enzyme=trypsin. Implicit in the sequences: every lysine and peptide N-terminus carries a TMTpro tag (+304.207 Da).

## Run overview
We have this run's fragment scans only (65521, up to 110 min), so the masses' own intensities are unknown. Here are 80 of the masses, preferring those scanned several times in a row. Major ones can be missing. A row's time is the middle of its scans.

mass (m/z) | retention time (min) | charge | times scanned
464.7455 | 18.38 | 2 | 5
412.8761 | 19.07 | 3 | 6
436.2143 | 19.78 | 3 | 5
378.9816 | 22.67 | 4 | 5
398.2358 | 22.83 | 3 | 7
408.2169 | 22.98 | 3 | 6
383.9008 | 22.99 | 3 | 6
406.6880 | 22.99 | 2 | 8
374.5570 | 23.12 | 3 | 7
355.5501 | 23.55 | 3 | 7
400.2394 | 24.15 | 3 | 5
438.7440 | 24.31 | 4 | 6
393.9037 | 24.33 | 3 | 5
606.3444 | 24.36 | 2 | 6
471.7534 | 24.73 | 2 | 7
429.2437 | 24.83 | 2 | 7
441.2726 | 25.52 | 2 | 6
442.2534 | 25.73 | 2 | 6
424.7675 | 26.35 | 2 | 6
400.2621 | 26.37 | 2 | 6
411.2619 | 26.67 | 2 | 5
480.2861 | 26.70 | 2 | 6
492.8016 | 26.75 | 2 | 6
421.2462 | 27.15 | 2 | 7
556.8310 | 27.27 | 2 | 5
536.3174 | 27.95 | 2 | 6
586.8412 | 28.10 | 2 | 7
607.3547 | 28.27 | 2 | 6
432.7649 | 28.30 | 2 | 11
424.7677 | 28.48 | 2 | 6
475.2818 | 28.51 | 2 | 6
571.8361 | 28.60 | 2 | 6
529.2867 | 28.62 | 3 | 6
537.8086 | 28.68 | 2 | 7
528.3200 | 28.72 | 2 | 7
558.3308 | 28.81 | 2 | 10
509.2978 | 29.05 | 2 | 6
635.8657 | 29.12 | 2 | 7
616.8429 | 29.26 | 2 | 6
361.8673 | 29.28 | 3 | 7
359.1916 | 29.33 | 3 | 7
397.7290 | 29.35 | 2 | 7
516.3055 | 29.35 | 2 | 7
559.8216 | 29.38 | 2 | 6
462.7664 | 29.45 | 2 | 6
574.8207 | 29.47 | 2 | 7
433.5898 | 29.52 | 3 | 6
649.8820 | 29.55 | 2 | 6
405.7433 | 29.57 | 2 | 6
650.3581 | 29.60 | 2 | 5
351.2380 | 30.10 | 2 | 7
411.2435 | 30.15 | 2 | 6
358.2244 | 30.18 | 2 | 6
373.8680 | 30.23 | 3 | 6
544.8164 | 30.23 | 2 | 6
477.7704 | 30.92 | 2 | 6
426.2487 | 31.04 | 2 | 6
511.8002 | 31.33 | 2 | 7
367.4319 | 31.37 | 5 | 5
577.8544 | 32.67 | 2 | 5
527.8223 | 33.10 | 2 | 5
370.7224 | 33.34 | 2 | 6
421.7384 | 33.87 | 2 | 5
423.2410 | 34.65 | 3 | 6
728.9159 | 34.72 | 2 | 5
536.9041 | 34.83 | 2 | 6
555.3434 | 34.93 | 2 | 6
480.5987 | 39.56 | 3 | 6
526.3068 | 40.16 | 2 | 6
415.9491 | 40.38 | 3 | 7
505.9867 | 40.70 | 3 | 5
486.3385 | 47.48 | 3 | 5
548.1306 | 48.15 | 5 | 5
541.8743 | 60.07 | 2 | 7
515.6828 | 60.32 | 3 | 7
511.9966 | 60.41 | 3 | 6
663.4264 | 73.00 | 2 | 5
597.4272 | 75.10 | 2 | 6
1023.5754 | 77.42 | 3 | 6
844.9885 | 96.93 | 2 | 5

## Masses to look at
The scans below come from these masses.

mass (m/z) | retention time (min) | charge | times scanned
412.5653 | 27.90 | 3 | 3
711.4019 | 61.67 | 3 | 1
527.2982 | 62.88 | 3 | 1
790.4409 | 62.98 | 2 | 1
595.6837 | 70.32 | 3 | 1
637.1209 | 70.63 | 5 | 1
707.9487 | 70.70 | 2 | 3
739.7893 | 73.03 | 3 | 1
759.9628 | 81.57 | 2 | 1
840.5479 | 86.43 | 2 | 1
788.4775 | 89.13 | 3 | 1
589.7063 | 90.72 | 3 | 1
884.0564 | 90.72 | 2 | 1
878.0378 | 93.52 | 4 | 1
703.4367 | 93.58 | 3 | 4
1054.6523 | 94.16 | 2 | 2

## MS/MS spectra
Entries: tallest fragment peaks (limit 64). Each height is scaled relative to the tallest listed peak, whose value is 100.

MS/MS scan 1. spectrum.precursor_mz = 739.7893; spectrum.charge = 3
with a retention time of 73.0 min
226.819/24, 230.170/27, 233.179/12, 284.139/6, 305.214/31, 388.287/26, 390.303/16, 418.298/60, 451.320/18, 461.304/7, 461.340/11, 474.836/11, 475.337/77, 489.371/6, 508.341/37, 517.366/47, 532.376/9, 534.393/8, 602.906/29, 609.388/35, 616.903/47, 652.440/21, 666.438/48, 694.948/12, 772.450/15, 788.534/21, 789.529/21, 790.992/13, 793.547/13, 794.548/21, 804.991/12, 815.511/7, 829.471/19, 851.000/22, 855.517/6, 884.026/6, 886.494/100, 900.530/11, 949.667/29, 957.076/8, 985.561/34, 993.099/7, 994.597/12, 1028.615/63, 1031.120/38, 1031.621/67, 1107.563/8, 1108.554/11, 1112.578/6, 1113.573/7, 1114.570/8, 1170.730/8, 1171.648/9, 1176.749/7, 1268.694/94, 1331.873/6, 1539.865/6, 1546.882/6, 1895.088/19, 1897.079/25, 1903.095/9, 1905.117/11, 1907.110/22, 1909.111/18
Labelled peaks: 451.320 is y1 +K | 508.341 is y2 +G | 609.388 is y3 +T | 772.450 is y4 +Y | 829.471 is y5 +G | 886.494 is y6 +G | 985.561 is y7 +V | 1171.648 is y8 +W | 1268.694 is y9 +P | 851.000 is y10 2+ +K | 900.530 is y11 2+ +V | 418.298 is b1 +L | 517.366 is b2 +V | 949.667 is b3 +K | 475.337 is b3 2+ | 616.903 is b5 2+ +PW | 1331.873 is b6 +V | 666.438 is b6 2+ | 694.948 is b7 2+ +G | 804.991 is b9 2+ +GY | 855.517 is b10 2+ +T | 884.026 is b11 2+ +G | 390.303 is a1 | 489.371 is a2 | 284.139 is PW internal | 532.376 is VK internal | 815.511 is VKPW internal | 305.214 is cleaved tag
What it could be: {"LVKPWVGGYTGK": 0.99}

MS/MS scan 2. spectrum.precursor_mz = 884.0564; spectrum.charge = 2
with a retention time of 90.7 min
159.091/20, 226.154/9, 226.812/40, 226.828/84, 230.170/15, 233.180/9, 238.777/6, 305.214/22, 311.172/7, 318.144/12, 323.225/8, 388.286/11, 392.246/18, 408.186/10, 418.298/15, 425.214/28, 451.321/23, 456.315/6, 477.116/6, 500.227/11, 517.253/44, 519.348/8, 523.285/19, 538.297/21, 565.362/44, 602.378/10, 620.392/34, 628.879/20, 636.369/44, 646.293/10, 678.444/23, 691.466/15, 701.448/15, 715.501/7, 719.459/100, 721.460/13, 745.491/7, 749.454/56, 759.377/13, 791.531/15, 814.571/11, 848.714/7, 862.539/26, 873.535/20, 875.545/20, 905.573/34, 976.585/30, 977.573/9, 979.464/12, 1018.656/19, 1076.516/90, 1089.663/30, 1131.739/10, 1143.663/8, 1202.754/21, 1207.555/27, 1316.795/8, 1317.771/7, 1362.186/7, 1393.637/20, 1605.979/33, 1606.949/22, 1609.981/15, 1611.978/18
Labelled peaks: 451.321 is y1 +K | 565.362 is y2 +N | 678.444 is y3 +I | 791.531 is y4 +L | 905.573 is y5 +N | 1018.656 is y6 +L | 1131.739 is y7 +L | 392.246 is b1 +S | 523.285 is b2 +M | 636.369 is b3 +L | 749.454 is b4 +L | 862.539 is b5 +L | 976.585 is b6 +N | 1089.663 is b7 +L | 1202.754 is b8 +I | 1316.795 is b9 +N | 721.460 is a4 | 875.545 is precursor-NH3 2+ | 305.214 is cleaved tag
What it could be: {"SMLLLNLINK": 0.85, "SMLLLNLLNK": 0.15}
Leucine and isoleucine cannot be told apart here.

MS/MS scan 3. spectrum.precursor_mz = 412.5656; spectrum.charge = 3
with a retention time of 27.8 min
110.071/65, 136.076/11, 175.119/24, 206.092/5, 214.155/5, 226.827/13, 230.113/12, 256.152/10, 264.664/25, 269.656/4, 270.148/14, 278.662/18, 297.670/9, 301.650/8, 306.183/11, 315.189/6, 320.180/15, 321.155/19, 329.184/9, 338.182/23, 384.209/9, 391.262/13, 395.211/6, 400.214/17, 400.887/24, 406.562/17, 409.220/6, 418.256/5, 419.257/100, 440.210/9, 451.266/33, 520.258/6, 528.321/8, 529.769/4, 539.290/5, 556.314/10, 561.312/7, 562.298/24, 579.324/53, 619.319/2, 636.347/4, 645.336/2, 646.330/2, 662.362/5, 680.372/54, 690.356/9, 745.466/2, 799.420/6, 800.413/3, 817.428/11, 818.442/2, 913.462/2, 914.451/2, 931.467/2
Labelled peaks: 175.119 is y1 +R | 338.182 is y2 +Y | 451.266 is y3 +I | 579.324 is y4 +Q | 680.372 is y5 +T | 817.428 is y6 +H | 409.220 is y6 2+ | 419.257 is b1 +N | 556.314 is b2 +H | 278.662 is b2 2+ | 329.184 is b3 2+ +T | 321.155 is y2-NH3 | 561.312 is y4-H2O | 562.298 is y4-NH3 | 662.362 is y5-H2O | 799.420 is y6-H2O | 400.214 is y6-H2O 2+ | 539.290 is b2-NH3 | 269.656 is b2-H2O 2+ | 270.148 is b2-NH3 2+ | 320.180 is b3-H2O 2+ | 384.209 is b4-H2O 2+ | 391.262 is a1 | 528.321 is a2 | 406.562 is precursor-H2O 3+ | 230.113 is TQ internal | 110.071 is immonium H | 136.076 is immonium Y
What it could be: {"NHTQIYR": 0.99}

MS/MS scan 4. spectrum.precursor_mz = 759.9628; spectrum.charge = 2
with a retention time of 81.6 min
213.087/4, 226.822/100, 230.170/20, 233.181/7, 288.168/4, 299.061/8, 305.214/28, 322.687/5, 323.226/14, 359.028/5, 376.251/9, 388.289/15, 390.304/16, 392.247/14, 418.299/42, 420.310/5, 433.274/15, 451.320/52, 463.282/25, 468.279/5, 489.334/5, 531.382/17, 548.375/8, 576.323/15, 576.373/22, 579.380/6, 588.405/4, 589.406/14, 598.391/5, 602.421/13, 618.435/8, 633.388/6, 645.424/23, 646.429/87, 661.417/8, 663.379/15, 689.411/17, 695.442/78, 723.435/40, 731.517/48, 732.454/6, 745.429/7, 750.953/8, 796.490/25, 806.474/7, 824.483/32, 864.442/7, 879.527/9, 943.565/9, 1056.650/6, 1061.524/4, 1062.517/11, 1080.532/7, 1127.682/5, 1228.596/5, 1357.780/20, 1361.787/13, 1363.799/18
Labelled peaks: 451.320 is y1 +K | 598.391 is y2 +F | 695.442 is y3 +P | 796.490 is y4 +T | 943.565 is y5 +F | 1056.650 is y6 +L | 1127.682 is y7 +A | 392.247 is b1 +S | 463.282 is b2 +A | 576.373 is b3 +L | 723.435 is b4 +F | 824.483 is b5 +T | 806.474 is b5-H2O | 548.375 is a3 | 750.953 is precursor-H2O 2+ | 305.214 is cleaved tag
What it could be: {"SALFTPFK": 0.99}

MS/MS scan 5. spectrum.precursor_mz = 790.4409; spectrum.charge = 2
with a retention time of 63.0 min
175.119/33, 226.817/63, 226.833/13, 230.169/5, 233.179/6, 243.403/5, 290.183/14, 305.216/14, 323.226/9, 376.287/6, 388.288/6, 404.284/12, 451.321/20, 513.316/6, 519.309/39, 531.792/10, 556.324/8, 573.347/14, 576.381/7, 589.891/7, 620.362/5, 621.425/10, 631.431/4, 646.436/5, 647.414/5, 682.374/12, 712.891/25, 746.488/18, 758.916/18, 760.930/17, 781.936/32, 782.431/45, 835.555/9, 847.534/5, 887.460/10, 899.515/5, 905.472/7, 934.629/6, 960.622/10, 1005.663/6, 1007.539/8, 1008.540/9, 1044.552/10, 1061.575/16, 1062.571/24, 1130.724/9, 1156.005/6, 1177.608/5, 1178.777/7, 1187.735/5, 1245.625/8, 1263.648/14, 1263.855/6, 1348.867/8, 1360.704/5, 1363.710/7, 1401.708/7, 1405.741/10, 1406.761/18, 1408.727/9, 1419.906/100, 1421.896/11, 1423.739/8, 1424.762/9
Labelled peaks: 175.119 is y1 +R | 573.347 is y4 +ELR | 1061.575 is y8 | 404.284 is b1 +V | 519.309 is b2 +D | 682.374 is b3 +Y | 1007.539 is b6 +PLD | 556.324 is y4-NH3 | 1044.552 is y8-NH3 | 376.287 is a1 | 781.936 is precursor-NH3 2+ | 305.216 is cleaved tag | 782.431 is precursor-NH3 2+ isotope | 1008.540 is b6 isotope
What it could be: {"VDYPLDELRR": 0.95}

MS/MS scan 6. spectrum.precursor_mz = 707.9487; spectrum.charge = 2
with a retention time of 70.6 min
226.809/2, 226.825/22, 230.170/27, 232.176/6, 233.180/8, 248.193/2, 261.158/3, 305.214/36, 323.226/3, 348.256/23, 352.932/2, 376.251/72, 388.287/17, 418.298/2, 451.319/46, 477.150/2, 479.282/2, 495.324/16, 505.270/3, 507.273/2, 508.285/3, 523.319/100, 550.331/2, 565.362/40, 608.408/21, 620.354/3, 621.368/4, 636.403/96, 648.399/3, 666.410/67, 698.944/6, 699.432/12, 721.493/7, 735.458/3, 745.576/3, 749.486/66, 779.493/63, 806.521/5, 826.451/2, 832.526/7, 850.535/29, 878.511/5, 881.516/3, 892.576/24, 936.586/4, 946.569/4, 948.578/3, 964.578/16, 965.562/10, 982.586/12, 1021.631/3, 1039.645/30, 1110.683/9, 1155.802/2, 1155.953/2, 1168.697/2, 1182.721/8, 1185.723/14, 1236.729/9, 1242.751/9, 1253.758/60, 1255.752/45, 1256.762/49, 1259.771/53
Labelled peaks: 451.319 is y1 +K | 565.362 is y2 +N | 666.410 is y3 +T | 779.493 is y4 +L | 892.576 is y5 +I | 1039.645 is y6 +F | 376.251 is b1 +A | 523.319 is b2 +F | 636.403 is b3 +I | 749.486 is b4 +L | 850.535 is b5 +T | 964.578 is b6 +N | 648.399 is y3-H2O | 1021.631 is y6-H2O | 832.526 is b5-H2O | 946.569 is b6-H2O | 348.256 is a1 | 495.324 is a2 | 608.408 is a3 | 721.493 is a4 | 936.586 is a6 | 698.944 is precursor-H2O 2+ | 699.432 is precursor-NH3 2+ | 261.158 is FI internal | 305.214 is cleaved tag
What it could be: {"AFILTNK": 0.99}

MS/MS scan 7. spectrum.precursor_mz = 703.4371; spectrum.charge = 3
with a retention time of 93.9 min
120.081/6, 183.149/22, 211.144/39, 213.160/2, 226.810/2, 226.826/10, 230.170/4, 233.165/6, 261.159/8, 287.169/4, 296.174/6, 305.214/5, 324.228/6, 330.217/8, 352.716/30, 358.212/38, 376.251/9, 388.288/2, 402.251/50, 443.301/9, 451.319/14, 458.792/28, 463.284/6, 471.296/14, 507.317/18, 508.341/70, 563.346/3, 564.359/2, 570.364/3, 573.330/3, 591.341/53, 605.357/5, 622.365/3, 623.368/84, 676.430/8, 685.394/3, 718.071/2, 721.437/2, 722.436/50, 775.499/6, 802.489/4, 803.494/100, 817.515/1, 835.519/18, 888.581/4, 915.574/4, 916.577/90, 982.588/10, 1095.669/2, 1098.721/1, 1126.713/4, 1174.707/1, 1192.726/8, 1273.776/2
Labelled peaks: 451.319 is y1 +K | 508.341 is y2 +G | 623.368 is y3 +D | 722.436 is y4 +V | 835.519 is y5 +L | 982.588 is y6 +F | 1095.669 is y7 +L | 1192.726 is y8 +P | 376.251 is b1 +A | 463.284 is b2 +S | 591.341 is b3 +Q | 803.494 is b5 +LV | 916.577 is b6 +L | 1126.713 is b8 +PL | 1273.776 is b9 +F | 605.357 is y3-H2O | 352.716 is y4-H2O 2+ | 817.515 is y5-H2O | 1174.707 is y8-H2O | 573.330 is b3-H2O | 563.346 is a3 | 775.499 is a5 | 888.581 is a6 | 1098.721 is a8 | 183.149 is LP-CO internal | 211.144 is LP internal | 213.160 is LV internal | 233.165 is LF-CO internal | 261.159 is LF internal | 324.228 is LPL internal | 358.212 is PLF internal | 471.296 is LPLF internal | 570.364 is PLFLV internal | 685.394 is PLFLVD internal | 120.081 is immonium F | 305.214 is cleaved tag
What it could be: {"ASQLVLPLFLVDGK": 0.99}

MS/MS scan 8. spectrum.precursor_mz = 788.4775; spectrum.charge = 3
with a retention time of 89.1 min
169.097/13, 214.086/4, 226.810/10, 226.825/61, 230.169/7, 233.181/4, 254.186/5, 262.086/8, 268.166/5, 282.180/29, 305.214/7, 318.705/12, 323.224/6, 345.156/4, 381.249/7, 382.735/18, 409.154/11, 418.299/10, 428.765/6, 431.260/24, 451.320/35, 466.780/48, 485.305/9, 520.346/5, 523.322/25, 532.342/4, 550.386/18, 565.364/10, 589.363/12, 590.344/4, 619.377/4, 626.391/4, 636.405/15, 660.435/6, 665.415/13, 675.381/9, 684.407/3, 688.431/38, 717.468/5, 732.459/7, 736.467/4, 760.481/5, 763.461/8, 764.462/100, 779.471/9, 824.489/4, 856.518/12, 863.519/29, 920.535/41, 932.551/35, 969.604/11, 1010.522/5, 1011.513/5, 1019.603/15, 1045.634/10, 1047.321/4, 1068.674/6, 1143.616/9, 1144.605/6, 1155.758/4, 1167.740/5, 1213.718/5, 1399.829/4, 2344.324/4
Labelled peaks: 451.320 is y1 +K | 550.386 is y2 +V | 665.415 is y3 +D | 863.519 is y5 +PT | 920.535 is y6 +G | 1019.603 is y7 +V | 418.299 is b1 +I | 565.364 is b2 +F | 636.405 is b3 +A | 764.462 is b4 +Q | 932.551 is b6 +PA | 1045.634 is b7 +I | 1213.718 is b9-H2O | 736.467 is a4 | 282.180 is PAI internal | 381.249 is PAIV internal | 305.214 is cleaved tag
What it could be: {"IFAQPAIVSLVGPTDVK": 0.99}

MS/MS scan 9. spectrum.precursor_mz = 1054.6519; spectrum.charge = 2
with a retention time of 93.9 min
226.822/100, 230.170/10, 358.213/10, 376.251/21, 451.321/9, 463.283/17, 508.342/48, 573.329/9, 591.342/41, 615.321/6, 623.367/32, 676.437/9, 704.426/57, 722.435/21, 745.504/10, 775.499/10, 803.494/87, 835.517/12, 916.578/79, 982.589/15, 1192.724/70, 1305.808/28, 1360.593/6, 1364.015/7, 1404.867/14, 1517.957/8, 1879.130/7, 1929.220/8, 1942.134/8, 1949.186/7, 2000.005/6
The same neutral mass as scan 7, at another charge and at about the same time. Recurring here: that scan's b6, y1, y2, y3, y4, y5, y6 and y8.
Labelled peaks: 451.321 is y1 +K | 508.342 is y2 +G | 623.367 is y3 +D | 722.435 is y4 +V | 835.517 is y5 +L | 982.589 is y6 +F | 1192.724 is y8 +PL | 1305.808 is y9 +L | 1404.867 is y10 +V | 1517.957 is y11 +L | 376.251 is b1 +A | 463.283 is b2 +S | 591.342 is b3 +Q | 704.426 is b4 +L | 803.494 is b5 +V | 916.578 is b6 +L | 573.329 is b3-H2O | 775.499 is a5 | 358.213 is PLF internal
What it could be: {"ASQLVLPLFLVDGK": 0.99}

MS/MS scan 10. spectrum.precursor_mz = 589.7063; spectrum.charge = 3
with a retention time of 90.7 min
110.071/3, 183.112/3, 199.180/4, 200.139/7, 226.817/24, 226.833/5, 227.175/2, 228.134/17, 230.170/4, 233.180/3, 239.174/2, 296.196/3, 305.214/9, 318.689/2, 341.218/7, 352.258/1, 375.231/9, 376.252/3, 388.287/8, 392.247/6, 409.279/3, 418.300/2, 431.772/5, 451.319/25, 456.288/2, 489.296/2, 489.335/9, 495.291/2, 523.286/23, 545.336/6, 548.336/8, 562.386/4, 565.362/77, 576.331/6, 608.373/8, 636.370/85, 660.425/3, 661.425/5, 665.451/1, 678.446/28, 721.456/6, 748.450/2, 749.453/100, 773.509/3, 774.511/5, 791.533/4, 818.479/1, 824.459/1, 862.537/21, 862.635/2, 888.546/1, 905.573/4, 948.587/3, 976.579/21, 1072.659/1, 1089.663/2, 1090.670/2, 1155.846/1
The same neutral mass as scan 2, in a different charge state and at about the same time. Shared peaks include scan 2's b5, b6, b7, y1, y2, y3, y4 and y5.
Labelled peaks: 451.319 is y1 +K | 565.362 is y2 +N | 678.446 is y3 +I | 791.533 is y4 +L | 905.573 is y5 +N | 392.247 is b1 +S | 523.286 is b2 +M | 636.370 is b3 +L | 749.453 is b4 +L | 862.537 is b5 +L | 976.579 is b6 +N | 1089.663 is b7 +L | 548.336 is y2-NH3 | 661.425 is y3-NH3 | 774.511 is y4-NH3 | 888.546 is y5-NH3 | 495.291 is a2 | 608.373 is a3 | 721.456 is a4 | 948.587 is a6 | 199.180 is LL-CO internal | 200.139 is LN-CO internal | 227.175 is LL internal | 228.134 is LN internal | 341.218 is LLN internal | 305.214 is cleaved tag | 1090.670 is b7 isotope
What it could be: {"SMLLLNLINK": 0.85, "SMLLLNLLNK": 0.15}
Leucine and isoleucine cannot be told apart here.

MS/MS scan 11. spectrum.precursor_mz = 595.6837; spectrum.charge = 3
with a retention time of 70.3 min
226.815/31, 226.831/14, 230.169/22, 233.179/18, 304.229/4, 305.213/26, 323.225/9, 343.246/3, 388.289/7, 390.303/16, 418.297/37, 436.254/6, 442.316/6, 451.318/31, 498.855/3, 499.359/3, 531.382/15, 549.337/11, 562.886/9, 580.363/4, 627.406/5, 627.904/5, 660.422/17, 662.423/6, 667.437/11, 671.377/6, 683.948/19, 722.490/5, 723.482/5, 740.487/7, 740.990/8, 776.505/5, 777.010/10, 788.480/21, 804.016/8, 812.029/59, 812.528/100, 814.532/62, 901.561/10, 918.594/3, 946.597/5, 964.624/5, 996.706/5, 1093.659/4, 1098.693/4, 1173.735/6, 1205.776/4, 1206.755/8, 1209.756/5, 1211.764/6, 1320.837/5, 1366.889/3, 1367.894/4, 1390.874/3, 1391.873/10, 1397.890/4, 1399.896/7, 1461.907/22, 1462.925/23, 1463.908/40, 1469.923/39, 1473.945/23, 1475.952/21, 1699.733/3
Labelled peaks: none made
What it could be: unknown

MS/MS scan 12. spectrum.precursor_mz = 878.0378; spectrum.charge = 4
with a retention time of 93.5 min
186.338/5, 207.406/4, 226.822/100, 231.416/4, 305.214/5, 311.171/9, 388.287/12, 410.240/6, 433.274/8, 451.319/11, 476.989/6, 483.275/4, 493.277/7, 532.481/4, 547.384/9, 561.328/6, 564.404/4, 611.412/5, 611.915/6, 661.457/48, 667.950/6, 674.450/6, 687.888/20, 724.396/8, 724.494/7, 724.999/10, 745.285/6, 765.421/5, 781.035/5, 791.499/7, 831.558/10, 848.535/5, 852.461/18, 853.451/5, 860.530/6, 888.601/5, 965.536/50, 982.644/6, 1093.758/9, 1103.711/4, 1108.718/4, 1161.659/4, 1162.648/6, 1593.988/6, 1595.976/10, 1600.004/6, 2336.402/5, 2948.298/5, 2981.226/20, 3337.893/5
Labelled peaks: 451.319 is y1 +K | 564.404 is y2 +L | 661.457 is y3 +P | 1093.758 is y4 +K | 547.384 is y4 2+ | 611.412 is y5 2+ +Q | 667.950 is y6 2+ +L | 724.494 is y7 2+ +L | 781.035 is y8 2+ +L | 831.558 is y9 2+ +T | 433.274 is b1 +Q | 561.328 is b2 +Q | 724.396 is b3 +Y | 852.461 is b4 +Q | 965.536 is b5 +L | 1161.659 is b7 +PV | 1108.718 is y15-H2O 2+ | 311.171 is PVN internal | 410.240 is PVNV internal | 674.450 is LQK internal | 305.214 is cleaved tag | 611.915 is y5 2+ isotope | 724.999 is y7 2+ isotope
What it could be: {"QQYQLPVNVTASTLTLLLQKPLK": 0.99}

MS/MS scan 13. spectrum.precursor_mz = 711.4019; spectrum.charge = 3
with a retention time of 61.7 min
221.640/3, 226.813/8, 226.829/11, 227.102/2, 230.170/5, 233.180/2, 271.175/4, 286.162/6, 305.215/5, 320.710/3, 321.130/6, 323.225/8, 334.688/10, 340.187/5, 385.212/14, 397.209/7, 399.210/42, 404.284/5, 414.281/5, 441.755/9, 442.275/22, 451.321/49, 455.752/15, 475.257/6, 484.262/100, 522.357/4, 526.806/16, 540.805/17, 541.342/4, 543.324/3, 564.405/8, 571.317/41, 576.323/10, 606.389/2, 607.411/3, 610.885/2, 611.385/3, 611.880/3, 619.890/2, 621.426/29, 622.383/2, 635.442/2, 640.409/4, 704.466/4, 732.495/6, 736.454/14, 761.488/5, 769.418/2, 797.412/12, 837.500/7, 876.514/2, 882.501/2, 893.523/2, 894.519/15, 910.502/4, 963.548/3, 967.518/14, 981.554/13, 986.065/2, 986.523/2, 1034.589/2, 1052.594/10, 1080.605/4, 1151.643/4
Labelled peaks: 451.321 is y1 +K | 564.405 is y2 +L | 621.426 is y3 +G | 736.454 is y4 +D | 837.500 is y5 +T | 894.519 is y6 +G | 981.554 is y7 +S | 1052.594 is y8 +A | 442.275 is b1 +H | 221.640 is b1 2+ | 571.317 is b2 +E | 286.162 is b2 2+ | 334.688 is b3 2+ +P | 797.412 is b4 +E | 399.210 is b4 2+ | 910.502 is b5 +L | 455.752 is b5 2+ | 967.518 is b6 +G | 484.262 is b6 2+ | 1080.605 is b7 +L | 540.805 is b7 2+ | 1151.643 is b8 +A | 576.323 is b8 2+ | 876.514 is y6-H2O | 963.548 is y7-H2O | 1034.589 is y8-H2O | 475.257 is b6-H2O 2+ | 414.281 is a1 | 543.324 is a2 | 769.418 is a4 | 882.501 is a5 | 227.102 is EP internal | 340.187 is PEL internal | 397.209 is PELG internal | 305.215 is cleaved tag
What it could be: {"HEPELGLASGTDGLK": 0.99}

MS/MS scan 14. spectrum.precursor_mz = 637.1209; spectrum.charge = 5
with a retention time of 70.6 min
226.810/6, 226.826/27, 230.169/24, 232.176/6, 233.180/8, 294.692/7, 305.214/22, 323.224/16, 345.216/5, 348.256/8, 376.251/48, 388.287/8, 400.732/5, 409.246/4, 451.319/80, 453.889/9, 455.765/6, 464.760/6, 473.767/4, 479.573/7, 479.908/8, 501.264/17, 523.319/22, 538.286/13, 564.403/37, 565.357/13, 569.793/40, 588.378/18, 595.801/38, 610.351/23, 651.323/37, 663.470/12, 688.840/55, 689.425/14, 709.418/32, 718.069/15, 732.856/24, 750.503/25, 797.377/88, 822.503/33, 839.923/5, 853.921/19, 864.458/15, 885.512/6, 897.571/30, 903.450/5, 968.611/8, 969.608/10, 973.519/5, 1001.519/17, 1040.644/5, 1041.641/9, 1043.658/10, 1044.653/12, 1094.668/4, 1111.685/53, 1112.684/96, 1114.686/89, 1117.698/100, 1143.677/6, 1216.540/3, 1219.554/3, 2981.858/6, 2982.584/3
Labelled peaks: 451.319 is y1 +K | 588.378 is y2 +H | 294.692 is y2 2+ | 689.425 is y3 +T | 345.216 is y3 2+ | 409.246 is y4 2+ +Q | 473.767 is y5 2+ +E | 538.286 is y6 2+ +E | 595.801 is y7 2+ +D | 688.840 is y8 2+ +W | 864.458 is b5 | 1001.519 is b6 +H | 501.264 is b6 2+ | 569.793 is b7 2+ +H | 651.323 is b8 2+ +Y | 732.856 is b9 2+ +Y | 797.377 is b10 2+ +E | 853.921 is b11 2+ +I | 903.450 is b12 2+ +V | 400.732 is y4-NH3 2+ | 464.760 is y5-H2O 2+ | 973.519 is a6 | 305.214 is cleaved tag
What it could be: {"TSEELHHYYEIVWDEEQTHK": 0.99}

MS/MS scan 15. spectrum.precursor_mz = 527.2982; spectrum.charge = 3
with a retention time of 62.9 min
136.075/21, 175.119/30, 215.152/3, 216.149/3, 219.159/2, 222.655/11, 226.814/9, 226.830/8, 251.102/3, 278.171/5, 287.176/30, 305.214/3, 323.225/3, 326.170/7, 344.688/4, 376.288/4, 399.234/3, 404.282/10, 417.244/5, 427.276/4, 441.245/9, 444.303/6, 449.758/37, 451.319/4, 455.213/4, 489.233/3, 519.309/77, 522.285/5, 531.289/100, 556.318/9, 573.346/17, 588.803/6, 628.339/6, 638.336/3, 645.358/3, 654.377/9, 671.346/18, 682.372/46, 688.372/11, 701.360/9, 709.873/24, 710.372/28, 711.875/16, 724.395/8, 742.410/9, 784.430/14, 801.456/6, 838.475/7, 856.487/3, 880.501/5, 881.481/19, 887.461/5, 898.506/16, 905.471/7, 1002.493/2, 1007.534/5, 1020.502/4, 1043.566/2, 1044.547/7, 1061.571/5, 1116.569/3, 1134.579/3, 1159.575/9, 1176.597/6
The same neutral mass as scan 5, at another charge and at about the same time. Recurring here: that scan's b1, b2, b3, b6, y1, y4 and y8.
Labelled peaks: 175.119 is y1 +R | 444.303 is y3 +LR | 222.655 is y3 2+ | 573.346 is y4 +E | 287.176 is y4 2+ | 688.372 is y5 +D | 344.688 is y5 2+ | 801.456 is y6 +L | 898.506 is y7 +P | 449.758 is y7 2+ | 1061.571 is y8 +Y | 531.289 is y8 2+ | 1176.597 is y9 +D | 588.803 is y9 2+ | 404.282 is b1 +V | 519.309 is b2 +D | 682.372 is b3 +Y | 1007.534 is b6 +PLD | 427.276 is y3-NH3 | 556.318 is y4-NH3 | 278.171 is y4-H2O 2+ | 671.346 is y5-NH3 | 784.430 is y6-NH3 | 880.501 is y7-H2O | 881.481 is y7-NH3 | 441.245 is y7-NH3 2+ | 1043.566 is y8-H2O | 1044.547 is y8-NH3 | 522.285 is y8-H2O 2+ | 1159.575 is y9-NH3 | 376.288 is a1 | 654.377 is a3 | 326.170 is PLD internal | 399.234 is ELR internal | 455.213 is PLDE internal | 489.233 is DYPL internal | 724.395 is PLDELR internal | 136.075 is immonium Y | 305.214 is cleaved tag
What it could be: {"VDYPLDELRR": 0.99}

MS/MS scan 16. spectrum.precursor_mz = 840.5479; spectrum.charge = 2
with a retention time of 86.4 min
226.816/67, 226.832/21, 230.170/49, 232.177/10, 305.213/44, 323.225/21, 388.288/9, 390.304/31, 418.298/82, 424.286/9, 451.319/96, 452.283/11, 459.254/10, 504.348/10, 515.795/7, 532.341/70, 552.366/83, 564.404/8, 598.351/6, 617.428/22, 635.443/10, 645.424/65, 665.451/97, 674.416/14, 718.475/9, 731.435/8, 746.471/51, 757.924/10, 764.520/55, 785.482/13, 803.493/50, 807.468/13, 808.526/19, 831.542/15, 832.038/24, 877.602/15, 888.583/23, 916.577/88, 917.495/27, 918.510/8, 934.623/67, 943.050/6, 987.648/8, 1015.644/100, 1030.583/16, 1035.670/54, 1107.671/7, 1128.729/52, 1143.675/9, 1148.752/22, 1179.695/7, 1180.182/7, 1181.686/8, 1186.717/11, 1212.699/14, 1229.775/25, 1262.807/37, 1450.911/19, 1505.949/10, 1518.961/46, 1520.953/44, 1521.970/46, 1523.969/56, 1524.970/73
Labelled peaks: 451.319 is y1 +K | 552.366 is y2 +T | 665.451 is y3 +L | 764.520 is y4 +V | 877.602 is y5 +L | 934.623 is y6 +G | 1035.670 is y7 +T | 1148.752 is y8 +L | 1262.807 is y9 +N | 418.298 is b1 +L | 532.341 is b2 +N | 645.424 is b3 +L | 746.471 is b4 +T | 803.493 is b5 +G | 916.577 is b6 +L | 1015.644 is b7 +V | 1128.729 is b8 +L | 1229.775 is b9 +T | 785.482 is b5-H2O | 390.304 is a1 | 504.348 is a2 | 617.428 is a3 | 718.475 is a4 | 888.583 is a6 | 987.648 is a7 | 831.542 is precursor-H2O 2+ | 832.038 is precursor-NH3 2+ | 305.213 is cleaved tag
What it could be: {"LNLTGLVLTK": 0.99}

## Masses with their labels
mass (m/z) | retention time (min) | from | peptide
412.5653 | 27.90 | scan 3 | NHTQIYR
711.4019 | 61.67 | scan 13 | HEPELGLASGTDGLK
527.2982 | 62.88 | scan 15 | VDYPLDELRR
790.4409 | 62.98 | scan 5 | VDYPLDELRR
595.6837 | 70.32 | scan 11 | no label
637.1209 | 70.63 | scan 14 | TSEELHHYYEIVWDEEQTHK
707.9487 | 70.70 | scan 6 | AFILTNK
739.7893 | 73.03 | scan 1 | LVKPWVGGYTGK
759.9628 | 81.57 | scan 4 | SALFTPFK
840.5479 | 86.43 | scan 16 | LNLTGLVLTK
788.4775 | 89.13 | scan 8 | IFAQPAIVSLVGPTDVK
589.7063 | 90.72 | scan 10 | SMLLLNLINK
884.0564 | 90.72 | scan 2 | SMLLLNLINK
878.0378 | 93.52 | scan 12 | QQYQLPVNVTASTLTLLLQKPLK
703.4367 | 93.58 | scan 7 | ASQLVLPLFLVDGK
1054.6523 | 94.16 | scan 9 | ASQLVLPLFLVDGK